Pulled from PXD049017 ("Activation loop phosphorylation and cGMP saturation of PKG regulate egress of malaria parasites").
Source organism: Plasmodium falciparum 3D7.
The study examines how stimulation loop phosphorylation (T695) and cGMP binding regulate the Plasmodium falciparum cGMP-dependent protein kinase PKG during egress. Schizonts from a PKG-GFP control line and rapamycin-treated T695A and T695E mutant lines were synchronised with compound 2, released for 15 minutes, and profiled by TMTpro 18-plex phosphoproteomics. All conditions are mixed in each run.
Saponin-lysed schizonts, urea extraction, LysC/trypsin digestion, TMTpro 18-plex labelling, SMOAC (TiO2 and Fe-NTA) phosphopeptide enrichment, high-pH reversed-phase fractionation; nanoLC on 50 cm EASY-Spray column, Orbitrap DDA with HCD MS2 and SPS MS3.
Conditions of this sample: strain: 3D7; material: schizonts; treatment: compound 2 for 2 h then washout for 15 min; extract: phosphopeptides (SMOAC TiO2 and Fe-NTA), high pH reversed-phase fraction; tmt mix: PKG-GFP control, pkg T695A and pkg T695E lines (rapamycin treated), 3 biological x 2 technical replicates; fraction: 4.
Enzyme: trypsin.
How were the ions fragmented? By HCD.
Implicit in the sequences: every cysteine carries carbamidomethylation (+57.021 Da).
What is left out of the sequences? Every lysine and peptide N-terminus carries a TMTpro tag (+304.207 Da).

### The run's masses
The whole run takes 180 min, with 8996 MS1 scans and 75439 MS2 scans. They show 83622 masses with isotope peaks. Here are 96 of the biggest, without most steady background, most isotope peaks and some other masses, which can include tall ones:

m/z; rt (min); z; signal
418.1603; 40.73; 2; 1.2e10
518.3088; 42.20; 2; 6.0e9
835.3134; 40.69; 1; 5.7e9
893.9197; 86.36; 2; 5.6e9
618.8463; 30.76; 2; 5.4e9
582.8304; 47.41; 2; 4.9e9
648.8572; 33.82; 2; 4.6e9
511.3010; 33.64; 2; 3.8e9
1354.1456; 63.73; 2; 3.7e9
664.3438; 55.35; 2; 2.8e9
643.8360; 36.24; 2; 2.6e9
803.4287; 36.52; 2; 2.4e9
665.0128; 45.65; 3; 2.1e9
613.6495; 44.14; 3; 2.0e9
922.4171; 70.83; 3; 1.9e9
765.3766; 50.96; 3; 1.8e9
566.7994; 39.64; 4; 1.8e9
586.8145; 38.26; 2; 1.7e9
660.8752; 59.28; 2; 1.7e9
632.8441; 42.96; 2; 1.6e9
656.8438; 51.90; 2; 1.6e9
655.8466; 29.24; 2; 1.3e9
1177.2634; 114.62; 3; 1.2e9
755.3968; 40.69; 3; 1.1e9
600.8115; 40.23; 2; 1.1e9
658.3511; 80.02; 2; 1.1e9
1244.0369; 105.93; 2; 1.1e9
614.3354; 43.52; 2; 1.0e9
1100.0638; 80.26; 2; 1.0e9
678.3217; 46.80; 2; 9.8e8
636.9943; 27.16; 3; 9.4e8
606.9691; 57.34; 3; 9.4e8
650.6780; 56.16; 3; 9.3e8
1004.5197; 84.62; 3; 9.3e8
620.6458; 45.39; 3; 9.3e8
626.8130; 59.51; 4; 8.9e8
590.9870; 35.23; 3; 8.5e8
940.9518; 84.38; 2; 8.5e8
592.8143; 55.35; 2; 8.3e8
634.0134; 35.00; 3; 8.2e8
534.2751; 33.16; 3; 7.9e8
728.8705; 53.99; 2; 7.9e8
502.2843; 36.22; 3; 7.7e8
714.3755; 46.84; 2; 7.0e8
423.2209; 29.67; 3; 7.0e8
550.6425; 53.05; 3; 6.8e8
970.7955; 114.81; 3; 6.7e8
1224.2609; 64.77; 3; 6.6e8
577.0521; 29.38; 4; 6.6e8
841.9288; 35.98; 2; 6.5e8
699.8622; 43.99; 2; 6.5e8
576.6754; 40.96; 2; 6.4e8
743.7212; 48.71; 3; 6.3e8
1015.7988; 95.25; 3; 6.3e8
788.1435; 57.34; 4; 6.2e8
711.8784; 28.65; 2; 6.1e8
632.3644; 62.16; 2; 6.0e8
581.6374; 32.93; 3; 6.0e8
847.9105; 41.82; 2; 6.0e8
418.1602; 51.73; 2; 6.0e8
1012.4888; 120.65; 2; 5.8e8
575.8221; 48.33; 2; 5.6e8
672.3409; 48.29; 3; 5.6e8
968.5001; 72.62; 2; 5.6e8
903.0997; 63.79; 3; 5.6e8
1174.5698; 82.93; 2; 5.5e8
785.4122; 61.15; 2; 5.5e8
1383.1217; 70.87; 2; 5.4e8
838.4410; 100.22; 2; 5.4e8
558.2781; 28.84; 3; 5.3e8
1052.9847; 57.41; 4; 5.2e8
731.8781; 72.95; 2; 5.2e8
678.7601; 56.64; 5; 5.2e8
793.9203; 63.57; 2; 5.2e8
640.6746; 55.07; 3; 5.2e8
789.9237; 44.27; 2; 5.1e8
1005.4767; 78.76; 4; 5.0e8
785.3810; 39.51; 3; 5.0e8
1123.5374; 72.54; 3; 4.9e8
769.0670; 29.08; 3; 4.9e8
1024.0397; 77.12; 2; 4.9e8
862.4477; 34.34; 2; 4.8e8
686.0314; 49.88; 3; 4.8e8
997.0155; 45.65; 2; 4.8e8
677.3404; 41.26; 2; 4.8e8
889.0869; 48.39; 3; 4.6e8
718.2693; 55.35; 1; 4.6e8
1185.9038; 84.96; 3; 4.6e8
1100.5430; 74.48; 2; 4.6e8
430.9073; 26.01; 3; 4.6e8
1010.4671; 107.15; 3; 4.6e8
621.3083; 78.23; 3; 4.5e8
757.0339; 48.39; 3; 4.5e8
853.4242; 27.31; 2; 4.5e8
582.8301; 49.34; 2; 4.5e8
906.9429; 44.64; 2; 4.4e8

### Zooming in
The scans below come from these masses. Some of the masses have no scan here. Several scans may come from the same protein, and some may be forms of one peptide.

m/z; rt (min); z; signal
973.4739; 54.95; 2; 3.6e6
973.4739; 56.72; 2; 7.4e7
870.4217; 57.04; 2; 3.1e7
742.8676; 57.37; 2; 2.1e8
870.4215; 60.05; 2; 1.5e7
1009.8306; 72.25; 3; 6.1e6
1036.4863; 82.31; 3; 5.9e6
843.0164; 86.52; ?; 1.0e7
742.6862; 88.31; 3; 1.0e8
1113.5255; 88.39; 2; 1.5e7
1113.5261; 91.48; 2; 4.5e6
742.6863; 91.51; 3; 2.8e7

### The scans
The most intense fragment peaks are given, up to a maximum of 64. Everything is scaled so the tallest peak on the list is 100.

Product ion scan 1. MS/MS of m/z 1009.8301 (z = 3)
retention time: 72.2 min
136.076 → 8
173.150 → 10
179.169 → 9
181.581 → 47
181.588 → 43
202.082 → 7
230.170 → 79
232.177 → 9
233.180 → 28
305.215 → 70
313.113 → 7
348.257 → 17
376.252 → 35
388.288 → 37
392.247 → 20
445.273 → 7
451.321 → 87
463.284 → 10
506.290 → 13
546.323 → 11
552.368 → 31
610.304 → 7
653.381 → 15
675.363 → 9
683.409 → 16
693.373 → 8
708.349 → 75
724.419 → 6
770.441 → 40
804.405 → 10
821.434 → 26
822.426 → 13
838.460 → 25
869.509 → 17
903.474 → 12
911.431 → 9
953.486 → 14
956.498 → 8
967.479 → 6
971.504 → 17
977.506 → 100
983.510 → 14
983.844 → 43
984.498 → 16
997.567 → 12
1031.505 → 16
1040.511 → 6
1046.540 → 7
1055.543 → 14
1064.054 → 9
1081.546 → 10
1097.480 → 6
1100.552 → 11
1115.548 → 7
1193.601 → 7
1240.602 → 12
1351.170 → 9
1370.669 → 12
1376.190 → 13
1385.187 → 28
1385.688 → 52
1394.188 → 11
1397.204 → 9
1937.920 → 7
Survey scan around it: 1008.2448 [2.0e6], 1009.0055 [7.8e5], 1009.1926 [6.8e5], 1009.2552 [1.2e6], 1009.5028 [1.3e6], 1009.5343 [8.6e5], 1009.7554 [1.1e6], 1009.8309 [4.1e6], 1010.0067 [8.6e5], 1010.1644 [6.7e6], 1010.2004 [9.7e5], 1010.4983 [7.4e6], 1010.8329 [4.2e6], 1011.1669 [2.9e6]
Annotated peaks: y1+ +K (451.32), y3+ +SD (653.38), y4+ +A (724.42), y5+ +N (838.46), y6+ +D (953.49), y7+ +F (1100.55), b1+ +S (392.25), b2+ +N (506.29), b4+ +SD (708.35), b5+ +I (821.43), b6+ +Y (984.50), b5-NH3+ (804.41), b6-NH3+ (967.48), a6+ (956.50), immonium Y (136.08), whole tag (305.22)
Call: SNSDIYS(+79.97)ESQKFDNASDK (fair) or SNSDIYSES(+79.97)QKFDNASDK (speculative)
Too few site-determining ions to place the modification firmly.

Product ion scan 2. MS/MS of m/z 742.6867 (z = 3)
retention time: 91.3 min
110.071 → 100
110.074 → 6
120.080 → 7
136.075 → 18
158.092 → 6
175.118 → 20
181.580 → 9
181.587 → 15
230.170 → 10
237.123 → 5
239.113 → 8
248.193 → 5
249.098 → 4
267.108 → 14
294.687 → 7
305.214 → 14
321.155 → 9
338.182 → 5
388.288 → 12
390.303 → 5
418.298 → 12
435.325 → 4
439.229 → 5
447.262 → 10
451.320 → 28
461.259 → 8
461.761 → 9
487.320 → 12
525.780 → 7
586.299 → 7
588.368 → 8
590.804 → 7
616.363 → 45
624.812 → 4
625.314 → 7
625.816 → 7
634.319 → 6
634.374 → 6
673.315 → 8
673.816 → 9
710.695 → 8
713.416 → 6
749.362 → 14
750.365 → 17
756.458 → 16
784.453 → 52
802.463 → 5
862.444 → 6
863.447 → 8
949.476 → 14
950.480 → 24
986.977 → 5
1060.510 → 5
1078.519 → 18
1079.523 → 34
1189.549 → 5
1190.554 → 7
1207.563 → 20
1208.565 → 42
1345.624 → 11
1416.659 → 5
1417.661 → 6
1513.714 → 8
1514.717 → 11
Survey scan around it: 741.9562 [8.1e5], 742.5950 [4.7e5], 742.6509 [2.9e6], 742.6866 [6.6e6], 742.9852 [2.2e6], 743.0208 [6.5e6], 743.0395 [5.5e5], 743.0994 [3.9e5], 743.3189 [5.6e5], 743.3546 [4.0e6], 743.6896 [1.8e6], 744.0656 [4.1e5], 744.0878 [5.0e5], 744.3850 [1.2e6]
Annotated peaks: y1+ +R (175.12), y2+ +Y (338.18), y3+ +T (439.23), y4+ +F (586.30), y5+ +Y (749.36), y6+ +I (862.44), y7+ +S (949.48), y8+ +E (1078.52), y9+ +E (1207.56), b1+ +L (418.30), y1-NH3+ (158.09), y2-NH3+ (321.16), y8-H2O+ (1060.51), y9-H2O+ (1189.55), b2-H3PO4+ (487.32), b3-H3PO4+ (616.36), b4-H3PO4+ (713.42), b5-H3PO4+ (784.45), b6-H3PO4++ (461.26), b7-H3PO4++ (525.78), a1+ (390.30), internal-HE-CO (239.11), internal-HE-H2O (249.10), internal-HE (267.11), immonium H (110.07), immonium F (120.08), immonium Y (136.08), whole tag (305.21), b6-H3PO4++ iso1 (461.76), y9-H2O+ iso1 (1190.55)
Call: LS(+79.97)EPAHEESIYFTYR (firm)

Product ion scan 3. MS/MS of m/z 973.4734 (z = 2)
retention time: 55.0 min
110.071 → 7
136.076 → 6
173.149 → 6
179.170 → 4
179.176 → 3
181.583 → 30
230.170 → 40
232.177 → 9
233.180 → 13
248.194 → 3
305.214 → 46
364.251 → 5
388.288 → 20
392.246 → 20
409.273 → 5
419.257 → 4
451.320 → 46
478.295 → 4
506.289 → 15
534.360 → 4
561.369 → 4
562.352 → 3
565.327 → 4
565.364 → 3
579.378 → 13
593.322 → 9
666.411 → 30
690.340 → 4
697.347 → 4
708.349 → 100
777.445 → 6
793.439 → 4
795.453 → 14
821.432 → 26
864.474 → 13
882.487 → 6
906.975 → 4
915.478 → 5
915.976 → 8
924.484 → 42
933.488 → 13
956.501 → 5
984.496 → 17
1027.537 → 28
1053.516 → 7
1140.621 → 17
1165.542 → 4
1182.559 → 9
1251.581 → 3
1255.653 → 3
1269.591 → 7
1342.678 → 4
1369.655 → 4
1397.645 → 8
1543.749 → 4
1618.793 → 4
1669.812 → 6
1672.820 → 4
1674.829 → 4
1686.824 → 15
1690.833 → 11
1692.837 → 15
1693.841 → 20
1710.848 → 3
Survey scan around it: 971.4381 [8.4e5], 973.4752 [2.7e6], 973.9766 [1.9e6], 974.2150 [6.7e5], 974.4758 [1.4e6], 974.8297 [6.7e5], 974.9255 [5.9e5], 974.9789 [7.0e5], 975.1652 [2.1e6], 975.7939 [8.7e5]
Annotated peaks: y1+ +K (451.32), y2+ +Q (579.38), y3+ +S (666.41), y4+ +E (795.45), b1+ +S (392.25), b2+ +N (506.29), b3+ +S (593.32), b4+ +D (708.35), b5+ +I (821.43), b6+ +Y (984.50), y2-H2O+ (561.37), y2-NH3+ (562.35), y4-H2O+ (777.45), y5-H3PO4+ (864.47), y6-H3PO4+ (1027.54), y7-H3PO4+ (1140.62), y8-H3PO4+ (1255.65), y9-H3PO4+ (1342.68), b4-H2O+ (690.34), b7-H3PO4+ (1053.52), b8-H3PO4+ (1182.56), b9-H3PO4+ (1269.59), b10-H3PO4+ (1397.65), a1+ (364.25), a2+ (478.30), a3+ (565.33), a5+ (793.44), a6+ (956.50), precursor-H3PO4++ (924.48), immonium Y (136.08), whole tag (305.21)
Call: SNSDIYS(+79.97)ESQK (firm)

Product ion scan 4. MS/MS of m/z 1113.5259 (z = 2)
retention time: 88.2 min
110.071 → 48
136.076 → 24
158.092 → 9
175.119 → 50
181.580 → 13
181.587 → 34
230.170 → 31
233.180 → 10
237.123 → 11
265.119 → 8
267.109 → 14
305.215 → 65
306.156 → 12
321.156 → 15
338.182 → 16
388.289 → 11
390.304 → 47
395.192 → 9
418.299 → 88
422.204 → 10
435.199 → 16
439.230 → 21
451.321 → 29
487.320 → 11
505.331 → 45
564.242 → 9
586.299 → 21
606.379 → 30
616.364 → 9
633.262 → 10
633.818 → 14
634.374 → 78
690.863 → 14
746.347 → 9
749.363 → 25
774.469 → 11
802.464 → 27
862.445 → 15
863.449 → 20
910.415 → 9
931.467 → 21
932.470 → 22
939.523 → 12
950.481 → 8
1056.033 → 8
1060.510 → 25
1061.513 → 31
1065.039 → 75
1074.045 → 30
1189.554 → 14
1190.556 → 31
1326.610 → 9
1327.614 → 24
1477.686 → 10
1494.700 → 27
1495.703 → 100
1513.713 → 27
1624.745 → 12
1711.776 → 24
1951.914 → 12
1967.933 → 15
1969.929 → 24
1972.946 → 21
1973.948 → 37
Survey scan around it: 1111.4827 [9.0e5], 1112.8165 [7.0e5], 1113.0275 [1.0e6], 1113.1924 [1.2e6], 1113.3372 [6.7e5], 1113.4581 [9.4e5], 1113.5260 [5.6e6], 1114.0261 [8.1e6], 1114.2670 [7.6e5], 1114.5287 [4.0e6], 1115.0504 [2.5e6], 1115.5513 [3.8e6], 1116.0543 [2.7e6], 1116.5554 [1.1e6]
The same neutral mass as scan 2, at another charge, but 3 min earlier. A modification may sit on another residue here, which would move the fragments between the two sites. Shared peaks include scan 2's b1+, y1+, y2+, y3+, y4+, y5+ and y6+.
Annotated peaks: y1+ +R (175.12), y2+ +Y (338.18), y3+ +T (439.23), y4+ +F (586.30), y5+ +Y (749.36), y6+ +I (862.45), b1+ +L (418.30), b2+ +S (505.33), b3+ +E (634.37), b5+ +PA (802.46), b6+ +H (939.52), b10+ (1477.69), y1-NH3+ (158.09), y2-NH3+ (321.16), y3-NH3+ (422.20), y7-H3PO4+ (931.47), y8-H3PO4+ (1060.51), y9-H3PO4+ (1189.55), y10-H3PO4+ (1326.61), y12-H3PO4+ (1494.70), b2-H2O+ (487.32), b3-H2O+ (616.36), b9-H3PO4++ (633.82), a1+ (390.30), a3+ (606.38), a5+ (774.47), internal-TY-CO (237.12), internal-TY (265.12), internal-HE (267.11), internal-PAH (306.16), internal-EPAH (435.20), internal-PAHEE (564.24), immonium H (110.07), immonium Y (136.08), whole tag (305.22), y7-H3PO4+ iso1 (932.47), y8-H3PO4+ iso1 (1061.51)
Call: LSEPAHEES(+79.97)IYFTYR (firm)

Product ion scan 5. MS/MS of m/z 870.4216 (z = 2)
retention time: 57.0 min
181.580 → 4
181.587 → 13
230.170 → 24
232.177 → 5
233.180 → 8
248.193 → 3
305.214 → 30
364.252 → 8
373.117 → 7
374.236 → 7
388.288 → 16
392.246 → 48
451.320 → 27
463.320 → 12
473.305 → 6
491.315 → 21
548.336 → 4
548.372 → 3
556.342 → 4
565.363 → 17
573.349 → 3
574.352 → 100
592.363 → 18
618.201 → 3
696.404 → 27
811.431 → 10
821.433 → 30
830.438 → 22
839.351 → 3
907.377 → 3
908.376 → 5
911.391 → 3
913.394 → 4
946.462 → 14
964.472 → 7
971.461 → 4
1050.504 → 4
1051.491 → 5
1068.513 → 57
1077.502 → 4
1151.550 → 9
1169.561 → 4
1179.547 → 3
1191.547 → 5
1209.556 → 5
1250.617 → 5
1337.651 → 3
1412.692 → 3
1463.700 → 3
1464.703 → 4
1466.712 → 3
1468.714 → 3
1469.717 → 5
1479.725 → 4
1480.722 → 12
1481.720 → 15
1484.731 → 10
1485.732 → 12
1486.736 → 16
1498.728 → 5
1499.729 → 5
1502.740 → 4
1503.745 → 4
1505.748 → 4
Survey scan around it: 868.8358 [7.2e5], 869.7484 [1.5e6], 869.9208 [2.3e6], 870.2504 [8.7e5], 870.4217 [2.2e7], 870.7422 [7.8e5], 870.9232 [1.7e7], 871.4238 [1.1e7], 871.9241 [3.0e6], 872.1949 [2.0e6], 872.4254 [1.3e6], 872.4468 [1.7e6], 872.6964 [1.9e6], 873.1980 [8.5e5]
Annotated peaks: y1+ +K (451.32), y2+ +N (565.36), y3+ +M (696.40), y4+ +D (811.43), y5+ +C (971.46), y6+ +P (1068.51), b1+ +S (392.25), b2+ +V (491.32), y2-NH3+ (548.34), y6-H2O+ (1050.50), y6-NH3+ (1051.49), y7-H3PO4+ (1151.55), y8-H3PO4+ (1250.62), b2-H2O+ (473.31), b3-H3PO4+ (574.35), b6-H3PO4+ (946.46), b7-H3PO4+ (1077.50), b8-H3PO4+ (1191.55), a1+ (364.25), a2+ (463.32), precursor-H3PO4++ (821.43), internal-PCD (373.12), internal-PCDMN (618.20), whole tag (305.21)
Call: SVT(+79.97)PCDMNK (firm)

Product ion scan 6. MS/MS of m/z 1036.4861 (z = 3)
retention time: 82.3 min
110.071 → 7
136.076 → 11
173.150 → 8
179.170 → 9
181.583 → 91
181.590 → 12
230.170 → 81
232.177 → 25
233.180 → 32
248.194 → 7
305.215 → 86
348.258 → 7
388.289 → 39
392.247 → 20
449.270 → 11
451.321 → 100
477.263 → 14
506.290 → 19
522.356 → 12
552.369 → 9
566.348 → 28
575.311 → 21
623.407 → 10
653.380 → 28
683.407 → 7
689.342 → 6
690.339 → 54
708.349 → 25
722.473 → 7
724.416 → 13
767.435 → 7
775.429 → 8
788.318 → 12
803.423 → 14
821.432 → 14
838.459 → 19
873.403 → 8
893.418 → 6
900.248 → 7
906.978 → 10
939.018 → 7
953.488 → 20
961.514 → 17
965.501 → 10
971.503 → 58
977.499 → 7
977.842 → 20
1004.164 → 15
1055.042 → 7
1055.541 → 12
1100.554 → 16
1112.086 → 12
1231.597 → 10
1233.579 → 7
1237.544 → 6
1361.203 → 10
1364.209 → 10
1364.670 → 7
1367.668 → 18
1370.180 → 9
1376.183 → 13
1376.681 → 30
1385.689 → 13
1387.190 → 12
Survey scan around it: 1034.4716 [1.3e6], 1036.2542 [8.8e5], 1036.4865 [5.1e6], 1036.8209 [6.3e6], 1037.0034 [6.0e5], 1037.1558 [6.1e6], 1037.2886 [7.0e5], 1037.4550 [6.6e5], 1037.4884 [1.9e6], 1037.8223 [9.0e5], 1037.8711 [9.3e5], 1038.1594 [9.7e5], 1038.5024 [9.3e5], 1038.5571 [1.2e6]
Compared with scan 3, this peptide measures about 1161.50 Da heavier. Recurring here: scan 3's b1+, b2+ and y1+.
Annotated peaks: y1+ +K (451.32), y2+ +D (566.35), y3+ +S (653.38), y4+ +A (724.42), y5+ +N (838.46), y6+ +D (953.49), y7+ +F (1100.55), b1+ +S (392.25), b2+ +N (506.29), b4+ +S(+79.97)D (788.32), y5-NH3+ (821.43), y13-H3PO4++ (1055.04), b3-H3PO4+ (575.31), b4-H3PO4+ (690.34), b5-H3PO4+ (803.42), immonium Y (136.08), whole tag (305.22), y13-H3PO4++ iso1 (1055.54)
Call: SNS(+79.97)DIYS(+79.97)ESQKFDNASDK (tentative) or SNS(+79.97)DIYSES(+79.97)QKFDNASDK (speculative) or SNS(+79.97)DIY(+79.97)SESQKFDNASDK (speculative)
Too few site-determining ions to place the modification firmly.

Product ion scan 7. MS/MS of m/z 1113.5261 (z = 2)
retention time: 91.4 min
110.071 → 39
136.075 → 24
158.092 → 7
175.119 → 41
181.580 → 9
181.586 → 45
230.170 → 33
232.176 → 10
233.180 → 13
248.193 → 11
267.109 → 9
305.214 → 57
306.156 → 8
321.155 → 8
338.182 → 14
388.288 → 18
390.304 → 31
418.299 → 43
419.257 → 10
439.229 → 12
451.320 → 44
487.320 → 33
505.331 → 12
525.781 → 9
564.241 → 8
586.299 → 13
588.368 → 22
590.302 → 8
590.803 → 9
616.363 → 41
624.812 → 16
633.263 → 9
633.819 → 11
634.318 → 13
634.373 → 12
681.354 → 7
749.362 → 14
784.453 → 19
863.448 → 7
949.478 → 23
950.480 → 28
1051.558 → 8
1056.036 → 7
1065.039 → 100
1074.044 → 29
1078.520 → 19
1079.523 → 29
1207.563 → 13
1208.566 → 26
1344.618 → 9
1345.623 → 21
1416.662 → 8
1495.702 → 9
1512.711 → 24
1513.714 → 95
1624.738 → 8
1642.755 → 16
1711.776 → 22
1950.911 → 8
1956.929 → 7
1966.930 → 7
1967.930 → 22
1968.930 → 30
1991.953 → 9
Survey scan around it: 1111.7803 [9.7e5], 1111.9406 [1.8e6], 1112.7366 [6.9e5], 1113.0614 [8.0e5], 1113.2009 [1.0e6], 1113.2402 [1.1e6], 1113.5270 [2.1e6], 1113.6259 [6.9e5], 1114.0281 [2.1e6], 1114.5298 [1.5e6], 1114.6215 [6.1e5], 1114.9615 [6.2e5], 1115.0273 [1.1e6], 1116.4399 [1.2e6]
Same precursor as scan 4, but 3 min later. A modification may sit on another residue here, which would move the fragments between the two sites. The peaks in common include scan 4's b1+, y1+, y2+, y3+, y4+ and y5+.
Annotated peaks: y1+ +R (175.12), y2+ +Y (338.18), y3+ +T (439.23), y4+ +F (586.30), y5+ +Y (749.36), y7+ +SI (949.48), y8+ +E (1078.52), y9+ +E (1207.56), y10+ +H (1344.62), y12+ +PA (1512.71), b1+ +L (418.30), y1-NH3+ (158.09), y2-NH3+ (321.16), y13-NH3+ (1624.74), b2-H3PO4+ (487.32), b3-H3PO4+ (616.36), b5-H3PO4+ (784.45), b7-H3PO4++ (525.78), b8-H3PO4++ (590.30), b9-H3PO4++ (633.82), a1+ (390.30), internal-PAH (306.16), internal-PAHEE (564.24), immonium H (110.07), immonium Y (136.08), whole tag (305.21), b8-H3PO4++ iso1 (590.80), b9-H3PO4++ iso1 (634.32), y7+ iso1 (950.48)
Call: LS(+79.97)EPAHEESIYFTYR (firm)

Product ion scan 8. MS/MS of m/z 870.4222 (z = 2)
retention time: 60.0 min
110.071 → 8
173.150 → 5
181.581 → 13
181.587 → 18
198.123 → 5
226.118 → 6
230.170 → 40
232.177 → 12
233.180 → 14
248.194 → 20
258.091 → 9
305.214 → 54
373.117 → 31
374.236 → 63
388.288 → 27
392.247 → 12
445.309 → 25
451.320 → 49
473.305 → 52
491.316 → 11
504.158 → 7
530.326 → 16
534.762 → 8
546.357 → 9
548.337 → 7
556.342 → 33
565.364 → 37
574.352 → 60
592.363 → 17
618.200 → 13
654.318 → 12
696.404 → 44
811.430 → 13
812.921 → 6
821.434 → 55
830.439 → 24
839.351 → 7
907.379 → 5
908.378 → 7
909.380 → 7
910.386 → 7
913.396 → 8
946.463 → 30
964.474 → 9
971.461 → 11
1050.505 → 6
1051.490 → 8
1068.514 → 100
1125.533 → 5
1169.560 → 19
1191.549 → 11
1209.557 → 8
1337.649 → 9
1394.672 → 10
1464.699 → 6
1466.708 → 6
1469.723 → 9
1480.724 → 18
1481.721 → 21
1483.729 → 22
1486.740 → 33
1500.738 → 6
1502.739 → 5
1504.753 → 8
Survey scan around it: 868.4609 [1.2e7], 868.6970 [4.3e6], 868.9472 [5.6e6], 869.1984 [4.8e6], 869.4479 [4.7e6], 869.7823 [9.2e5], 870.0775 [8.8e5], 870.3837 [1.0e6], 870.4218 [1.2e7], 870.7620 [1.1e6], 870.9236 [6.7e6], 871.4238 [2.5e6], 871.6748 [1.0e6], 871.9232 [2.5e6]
Same precursor as scan 5, but 3 min later. A modification may sit on another residue here, which would move the fragments between the two sites. The peaks in common include scan 5's y1+, y2+, y3+, y4+, y5+ and y6+.
Annotated peaks: y1+ +K (451.32), y2+ +N (565.36), y3+ +M (696.40), y4+ +D (811.43), y5+ +C (971.46), y6+ +P (1068.51), y6++ (534.76), y7+ +T (1169.56), y2-NH3+ (548.34), y6-H2O+ (1050.51), y6-NH3+ (1051.49), b2-H3PO4+ (473.31), b3-H3PO4+ (574.35), b3-H2O+ (654.32), b6-H3PO4+ (946.46), b8-H3PO4+ (1191.55), precursor-H3PO4++ (821.43), internal-PC (258.09), internal-PCD (373.12), internal-PCDM (504.16), internal-PCDMN (618.20), whole tag (305.21)
Call: S(+79.97)VTPCDMNK (good) or SVT(+79.97)PCDMNK (speculative)
Too few site-determining ions to place the modification firmly.

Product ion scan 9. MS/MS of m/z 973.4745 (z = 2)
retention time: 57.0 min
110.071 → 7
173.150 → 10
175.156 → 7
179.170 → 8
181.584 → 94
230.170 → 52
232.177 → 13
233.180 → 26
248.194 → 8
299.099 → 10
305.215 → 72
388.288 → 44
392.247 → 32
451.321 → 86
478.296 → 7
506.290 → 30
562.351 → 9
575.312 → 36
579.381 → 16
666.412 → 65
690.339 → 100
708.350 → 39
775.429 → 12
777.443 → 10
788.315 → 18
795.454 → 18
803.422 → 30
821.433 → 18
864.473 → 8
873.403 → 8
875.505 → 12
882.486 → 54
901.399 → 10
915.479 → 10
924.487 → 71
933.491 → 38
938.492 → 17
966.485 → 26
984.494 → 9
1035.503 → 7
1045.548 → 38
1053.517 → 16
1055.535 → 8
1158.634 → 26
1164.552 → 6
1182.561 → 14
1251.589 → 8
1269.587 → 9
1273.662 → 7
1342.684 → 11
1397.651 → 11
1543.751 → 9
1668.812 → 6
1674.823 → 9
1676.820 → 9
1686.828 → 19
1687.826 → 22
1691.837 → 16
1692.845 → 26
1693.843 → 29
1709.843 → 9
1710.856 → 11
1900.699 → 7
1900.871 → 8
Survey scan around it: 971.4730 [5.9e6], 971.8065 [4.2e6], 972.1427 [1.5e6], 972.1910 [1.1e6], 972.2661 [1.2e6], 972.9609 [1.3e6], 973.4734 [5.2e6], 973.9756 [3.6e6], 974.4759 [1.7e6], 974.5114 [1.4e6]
The same precursor as scan 3, but 2 min later. A modification may sit on another residue here, which would move the fragments between the two sites. Shared peaks include that scan's b1+, b2+, y1+, y2+, y3+ and y4+.
Annotated peaks: y1+ +K (451.32), y2+ +Q (579.38), y3+ +S (666.41), y4+ +E (795.45), y5+ +S (882.49), y6+ +Y (1045.55), y7+ +I (1158.63), y8+ +D (1273.66), b1+ +S (392.25), b2+ +N (506.29), b4+ +S(+79.97)D (788.32), b5+ +I (901.40), y2-NH3+ (562.35), y4-H2O+ (777.44), y5-H2O+ (864.47), y9-H3PO4+ (1342.68), b3-H3PO4+ (575.31), b4-H3PO4+ (690.34), b5-H3PO4+ (803.42), b6-H3PO4+ (966.49), b7-H3PO4+ (1053.52), b8-H3PO4+ (1182.56), b9-H3PO4+ (1269.59), b10-H3PO4+ (1397.65), a2+ (478.30), a5+ (873.40), precursor-H3PO4++ (924.49), whole tag (305.22)
Call: SNS(+79.97)DIYSESQK (firm)

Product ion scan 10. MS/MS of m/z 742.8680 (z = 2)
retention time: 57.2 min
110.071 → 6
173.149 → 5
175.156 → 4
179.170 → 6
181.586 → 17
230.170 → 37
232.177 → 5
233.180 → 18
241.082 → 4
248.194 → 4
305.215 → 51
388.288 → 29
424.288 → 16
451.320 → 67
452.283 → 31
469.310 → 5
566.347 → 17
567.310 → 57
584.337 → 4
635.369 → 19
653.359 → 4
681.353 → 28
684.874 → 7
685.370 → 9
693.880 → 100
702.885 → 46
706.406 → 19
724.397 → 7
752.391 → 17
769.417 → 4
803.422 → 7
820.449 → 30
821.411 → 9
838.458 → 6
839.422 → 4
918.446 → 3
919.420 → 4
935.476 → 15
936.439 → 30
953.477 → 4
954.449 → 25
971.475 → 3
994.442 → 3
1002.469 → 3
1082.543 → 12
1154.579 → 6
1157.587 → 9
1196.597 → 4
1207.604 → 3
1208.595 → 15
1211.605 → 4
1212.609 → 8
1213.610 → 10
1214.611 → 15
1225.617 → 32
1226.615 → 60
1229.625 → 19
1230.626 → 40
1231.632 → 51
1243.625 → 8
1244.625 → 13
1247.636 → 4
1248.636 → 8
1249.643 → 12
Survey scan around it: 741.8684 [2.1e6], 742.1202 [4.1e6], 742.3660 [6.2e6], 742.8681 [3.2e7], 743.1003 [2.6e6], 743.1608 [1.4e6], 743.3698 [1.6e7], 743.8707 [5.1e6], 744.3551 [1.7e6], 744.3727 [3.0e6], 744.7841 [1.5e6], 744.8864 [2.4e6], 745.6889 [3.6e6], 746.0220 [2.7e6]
Annotated peaks: y1+ +K (451.32), y2+ +D (566.35), b1+ +F (452.28), b2+ +D (567.31), b3+ +N (681.35), b4+ +A (752.39), y3-H3PO4+ (635.37), y4-H3PO4+ (706.41), y5-H3PO4+ (820.45), y6-H3PO4+ (935.48), b5-H3PO4+ (821.41), b6-H3PO4+ (936.44), a1+ (424.29), a3+ (653.36), a4+ (724.40), precursor-H3PO4++ (693.88), whole tag (305.22)
Call: FDNAS(+79.97)DK (firm)

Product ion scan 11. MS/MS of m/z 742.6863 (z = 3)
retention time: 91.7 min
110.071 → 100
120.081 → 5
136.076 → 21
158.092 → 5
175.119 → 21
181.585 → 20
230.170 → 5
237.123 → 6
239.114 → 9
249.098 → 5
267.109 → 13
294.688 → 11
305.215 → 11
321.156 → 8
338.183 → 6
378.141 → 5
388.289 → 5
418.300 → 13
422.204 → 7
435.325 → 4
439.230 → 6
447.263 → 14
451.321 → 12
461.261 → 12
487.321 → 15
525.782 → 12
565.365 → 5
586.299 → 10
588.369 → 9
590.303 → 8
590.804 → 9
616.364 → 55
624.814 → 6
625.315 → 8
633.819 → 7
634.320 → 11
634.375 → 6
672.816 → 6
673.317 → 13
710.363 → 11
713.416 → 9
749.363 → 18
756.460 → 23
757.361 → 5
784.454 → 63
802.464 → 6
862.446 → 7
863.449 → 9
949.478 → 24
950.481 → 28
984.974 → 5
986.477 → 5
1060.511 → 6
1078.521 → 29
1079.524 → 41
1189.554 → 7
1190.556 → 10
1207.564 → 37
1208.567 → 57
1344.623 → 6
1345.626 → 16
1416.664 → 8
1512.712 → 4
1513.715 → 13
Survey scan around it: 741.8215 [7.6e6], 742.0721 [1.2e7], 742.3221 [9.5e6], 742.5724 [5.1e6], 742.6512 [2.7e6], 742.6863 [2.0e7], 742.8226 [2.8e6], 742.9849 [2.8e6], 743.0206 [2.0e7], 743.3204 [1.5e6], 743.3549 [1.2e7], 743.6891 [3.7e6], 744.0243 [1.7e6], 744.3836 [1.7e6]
Same neutral mass as scan 4, in a different charge state, but 3 min later. A modification may sit on another residue here, which would move the fragments between the two sites. Shared peaks include that scan's b1+, y1+, y2+, y3+, y4+, y5+ and y6+.
Annotated peaks: y1+ +R (175.12), y2+ +Y (338.18), y3+ +T (439.23), y4+ +F (586.30), y5+ +Y (749.36), y6+ +I (862.45), y7+ +S (949.48), y8+ +E (1078.52), y9+ +E (1207.56), y10+ +H (1344.62), y10++ (672.82), y12+ +PA (1512.71), b1+ +L (418.30), y1-NH3+ (158.09), y2-NH3+ (321.16), y3-NH3+ (422.20), y8-H2O+ (1060.51), y9-H2O+ (1189.55), b2-H3PO4+ (487.32), b3-H3PO4+ (616.36), b4-H3PO4+ (713.42), b5-H3PO4+ (784.45), b6-H3PO4++ (461.26), b7-H3PO4++ (525.78), b8-H3PO4++ (590.30), b9-H3PO4++ (633.82), internal-HE-CO (239.11), internal-HE-H2O (249.10), internal-HE (267.11), immonium H (110.07), immonium F (120.08), immonium Y (136.08), whole tag (305.22), b8-H3PO4++ iso1 (590.80), y7+ iso1 (950.48), y9-H2O+ iso1 (1190.56)
Call: LS(+79.97)EPAHEESIYFTYR (firm)

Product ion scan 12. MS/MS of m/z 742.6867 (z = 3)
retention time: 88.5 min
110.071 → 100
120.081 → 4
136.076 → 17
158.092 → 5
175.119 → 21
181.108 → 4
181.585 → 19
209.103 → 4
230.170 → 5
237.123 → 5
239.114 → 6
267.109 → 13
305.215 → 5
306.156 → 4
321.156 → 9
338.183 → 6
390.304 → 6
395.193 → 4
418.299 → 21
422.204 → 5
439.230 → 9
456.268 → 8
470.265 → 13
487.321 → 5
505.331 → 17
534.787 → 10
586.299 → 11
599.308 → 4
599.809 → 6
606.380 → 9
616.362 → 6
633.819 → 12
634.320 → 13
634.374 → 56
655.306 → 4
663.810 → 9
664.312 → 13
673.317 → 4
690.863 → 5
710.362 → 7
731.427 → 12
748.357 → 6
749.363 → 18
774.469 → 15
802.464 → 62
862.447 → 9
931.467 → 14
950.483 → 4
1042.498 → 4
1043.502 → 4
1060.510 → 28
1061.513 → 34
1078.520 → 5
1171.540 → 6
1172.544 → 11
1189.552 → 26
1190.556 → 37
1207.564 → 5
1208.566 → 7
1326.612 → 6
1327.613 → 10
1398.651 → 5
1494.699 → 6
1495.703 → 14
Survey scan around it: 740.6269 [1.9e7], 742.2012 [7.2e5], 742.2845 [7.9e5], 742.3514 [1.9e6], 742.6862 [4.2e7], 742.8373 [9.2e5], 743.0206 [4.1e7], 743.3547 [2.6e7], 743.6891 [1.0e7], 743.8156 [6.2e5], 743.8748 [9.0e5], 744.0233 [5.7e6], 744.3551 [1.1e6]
Same precursor as scan 2, but 3 min earlier. A modification may sit on another residue here, which would move the fragments between the two sites. Shared peaks include scan 2's b1+, y1+, y2+, y3+, y4+, y5+ and y6+.
Annotated peaks: y1+ +R (175.12), y2+ +Y (338.18), y3+ +T (439.23), y4+ +F (586.30), y5+ +Y (749.36), y6+ +I (862.45), b1+ +L (418.30), b2+ +S (505.33), b3+ +E (634.37), b4+ +P (731.43), b5+ +A (802.46), b6++ +H (470.27), b7++ +E (534.79), b8++ +E (599.31), y1-NH3+ (158.09), y2-NH3+ (321.16), y3-NH3+ (422.20), y7-H3PO4+ (931.47), y8-H3PO4+ (1060.51), y9-H3PO4+ (1189.55), y10-H3PO4+ (1326.61), y10-H3PO4++ (663.81), y12-H3PO4+ (1494.70), b2-H2O+ (487.32), b3-H2O+ (616.36), b9-H3PO4++ (633.82), a1+ (390.30), a3+ (606.38), a5+ (774.47), internal-AH-CO (181.11), internal-AH (209.10), internal-HE-CO (239.11), internal-HE (267.11), internal-PAH (306.16), immonium H (110.07), immonium F (120.08), immonium Y (136.08), whole tag (305.22), b8++ iso1 (599.81), b9-H3PO4++ iso1 (634.32), y10-H3PO4++ iso1 (664.31), y8-H3PO4+ iso1 (1061.51), y9-H3PO4+ iso1 (1190.56)
Call: LSEPAHEES(+79.97)IYFTYR (firm)

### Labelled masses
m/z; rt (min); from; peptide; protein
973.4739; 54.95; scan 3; SNSDIYS(+79.97)ESQK; GAP45
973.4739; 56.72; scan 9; SNS(+79.97)DIYSESQK; GAP45
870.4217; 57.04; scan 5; SVT(+79.97)PCDMNK; GAP45
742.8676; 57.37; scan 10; FDNAS(+79.97)DK; GAP45
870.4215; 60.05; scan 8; S(+79.97)VTPCDMNK (site uncertain); GAP45
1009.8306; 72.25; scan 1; SNSDIYS(+79.97)ESQKFDNASDK (site uncertain); GAP45
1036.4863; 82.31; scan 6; SNS(+79.97)DIYS(+79.97)ESQKFDNASDK (site uncertain); GAP45
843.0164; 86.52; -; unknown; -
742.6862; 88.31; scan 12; LSEPAHEES(+79.97)IYFTYR; GAP45
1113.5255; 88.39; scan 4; LSEPAHEES(+79.97)IYFTYR; GAP45
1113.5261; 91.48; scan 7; LS(+79.97)EPAHEESIYFTYR; GAP45
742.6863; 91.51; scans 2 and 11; LS(+79.97)EPAHEESIYFTYR; GAP45

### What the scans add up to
- Scans 1, 2, 3, 4, 5, 6, 7, 8, 9, 10, 11 and 12: 5 peptides of Glideosome-associated protein 45 (GAP45, Q8I5I8). These scans cover residues 101-118 and 141-164 of its 204 residues.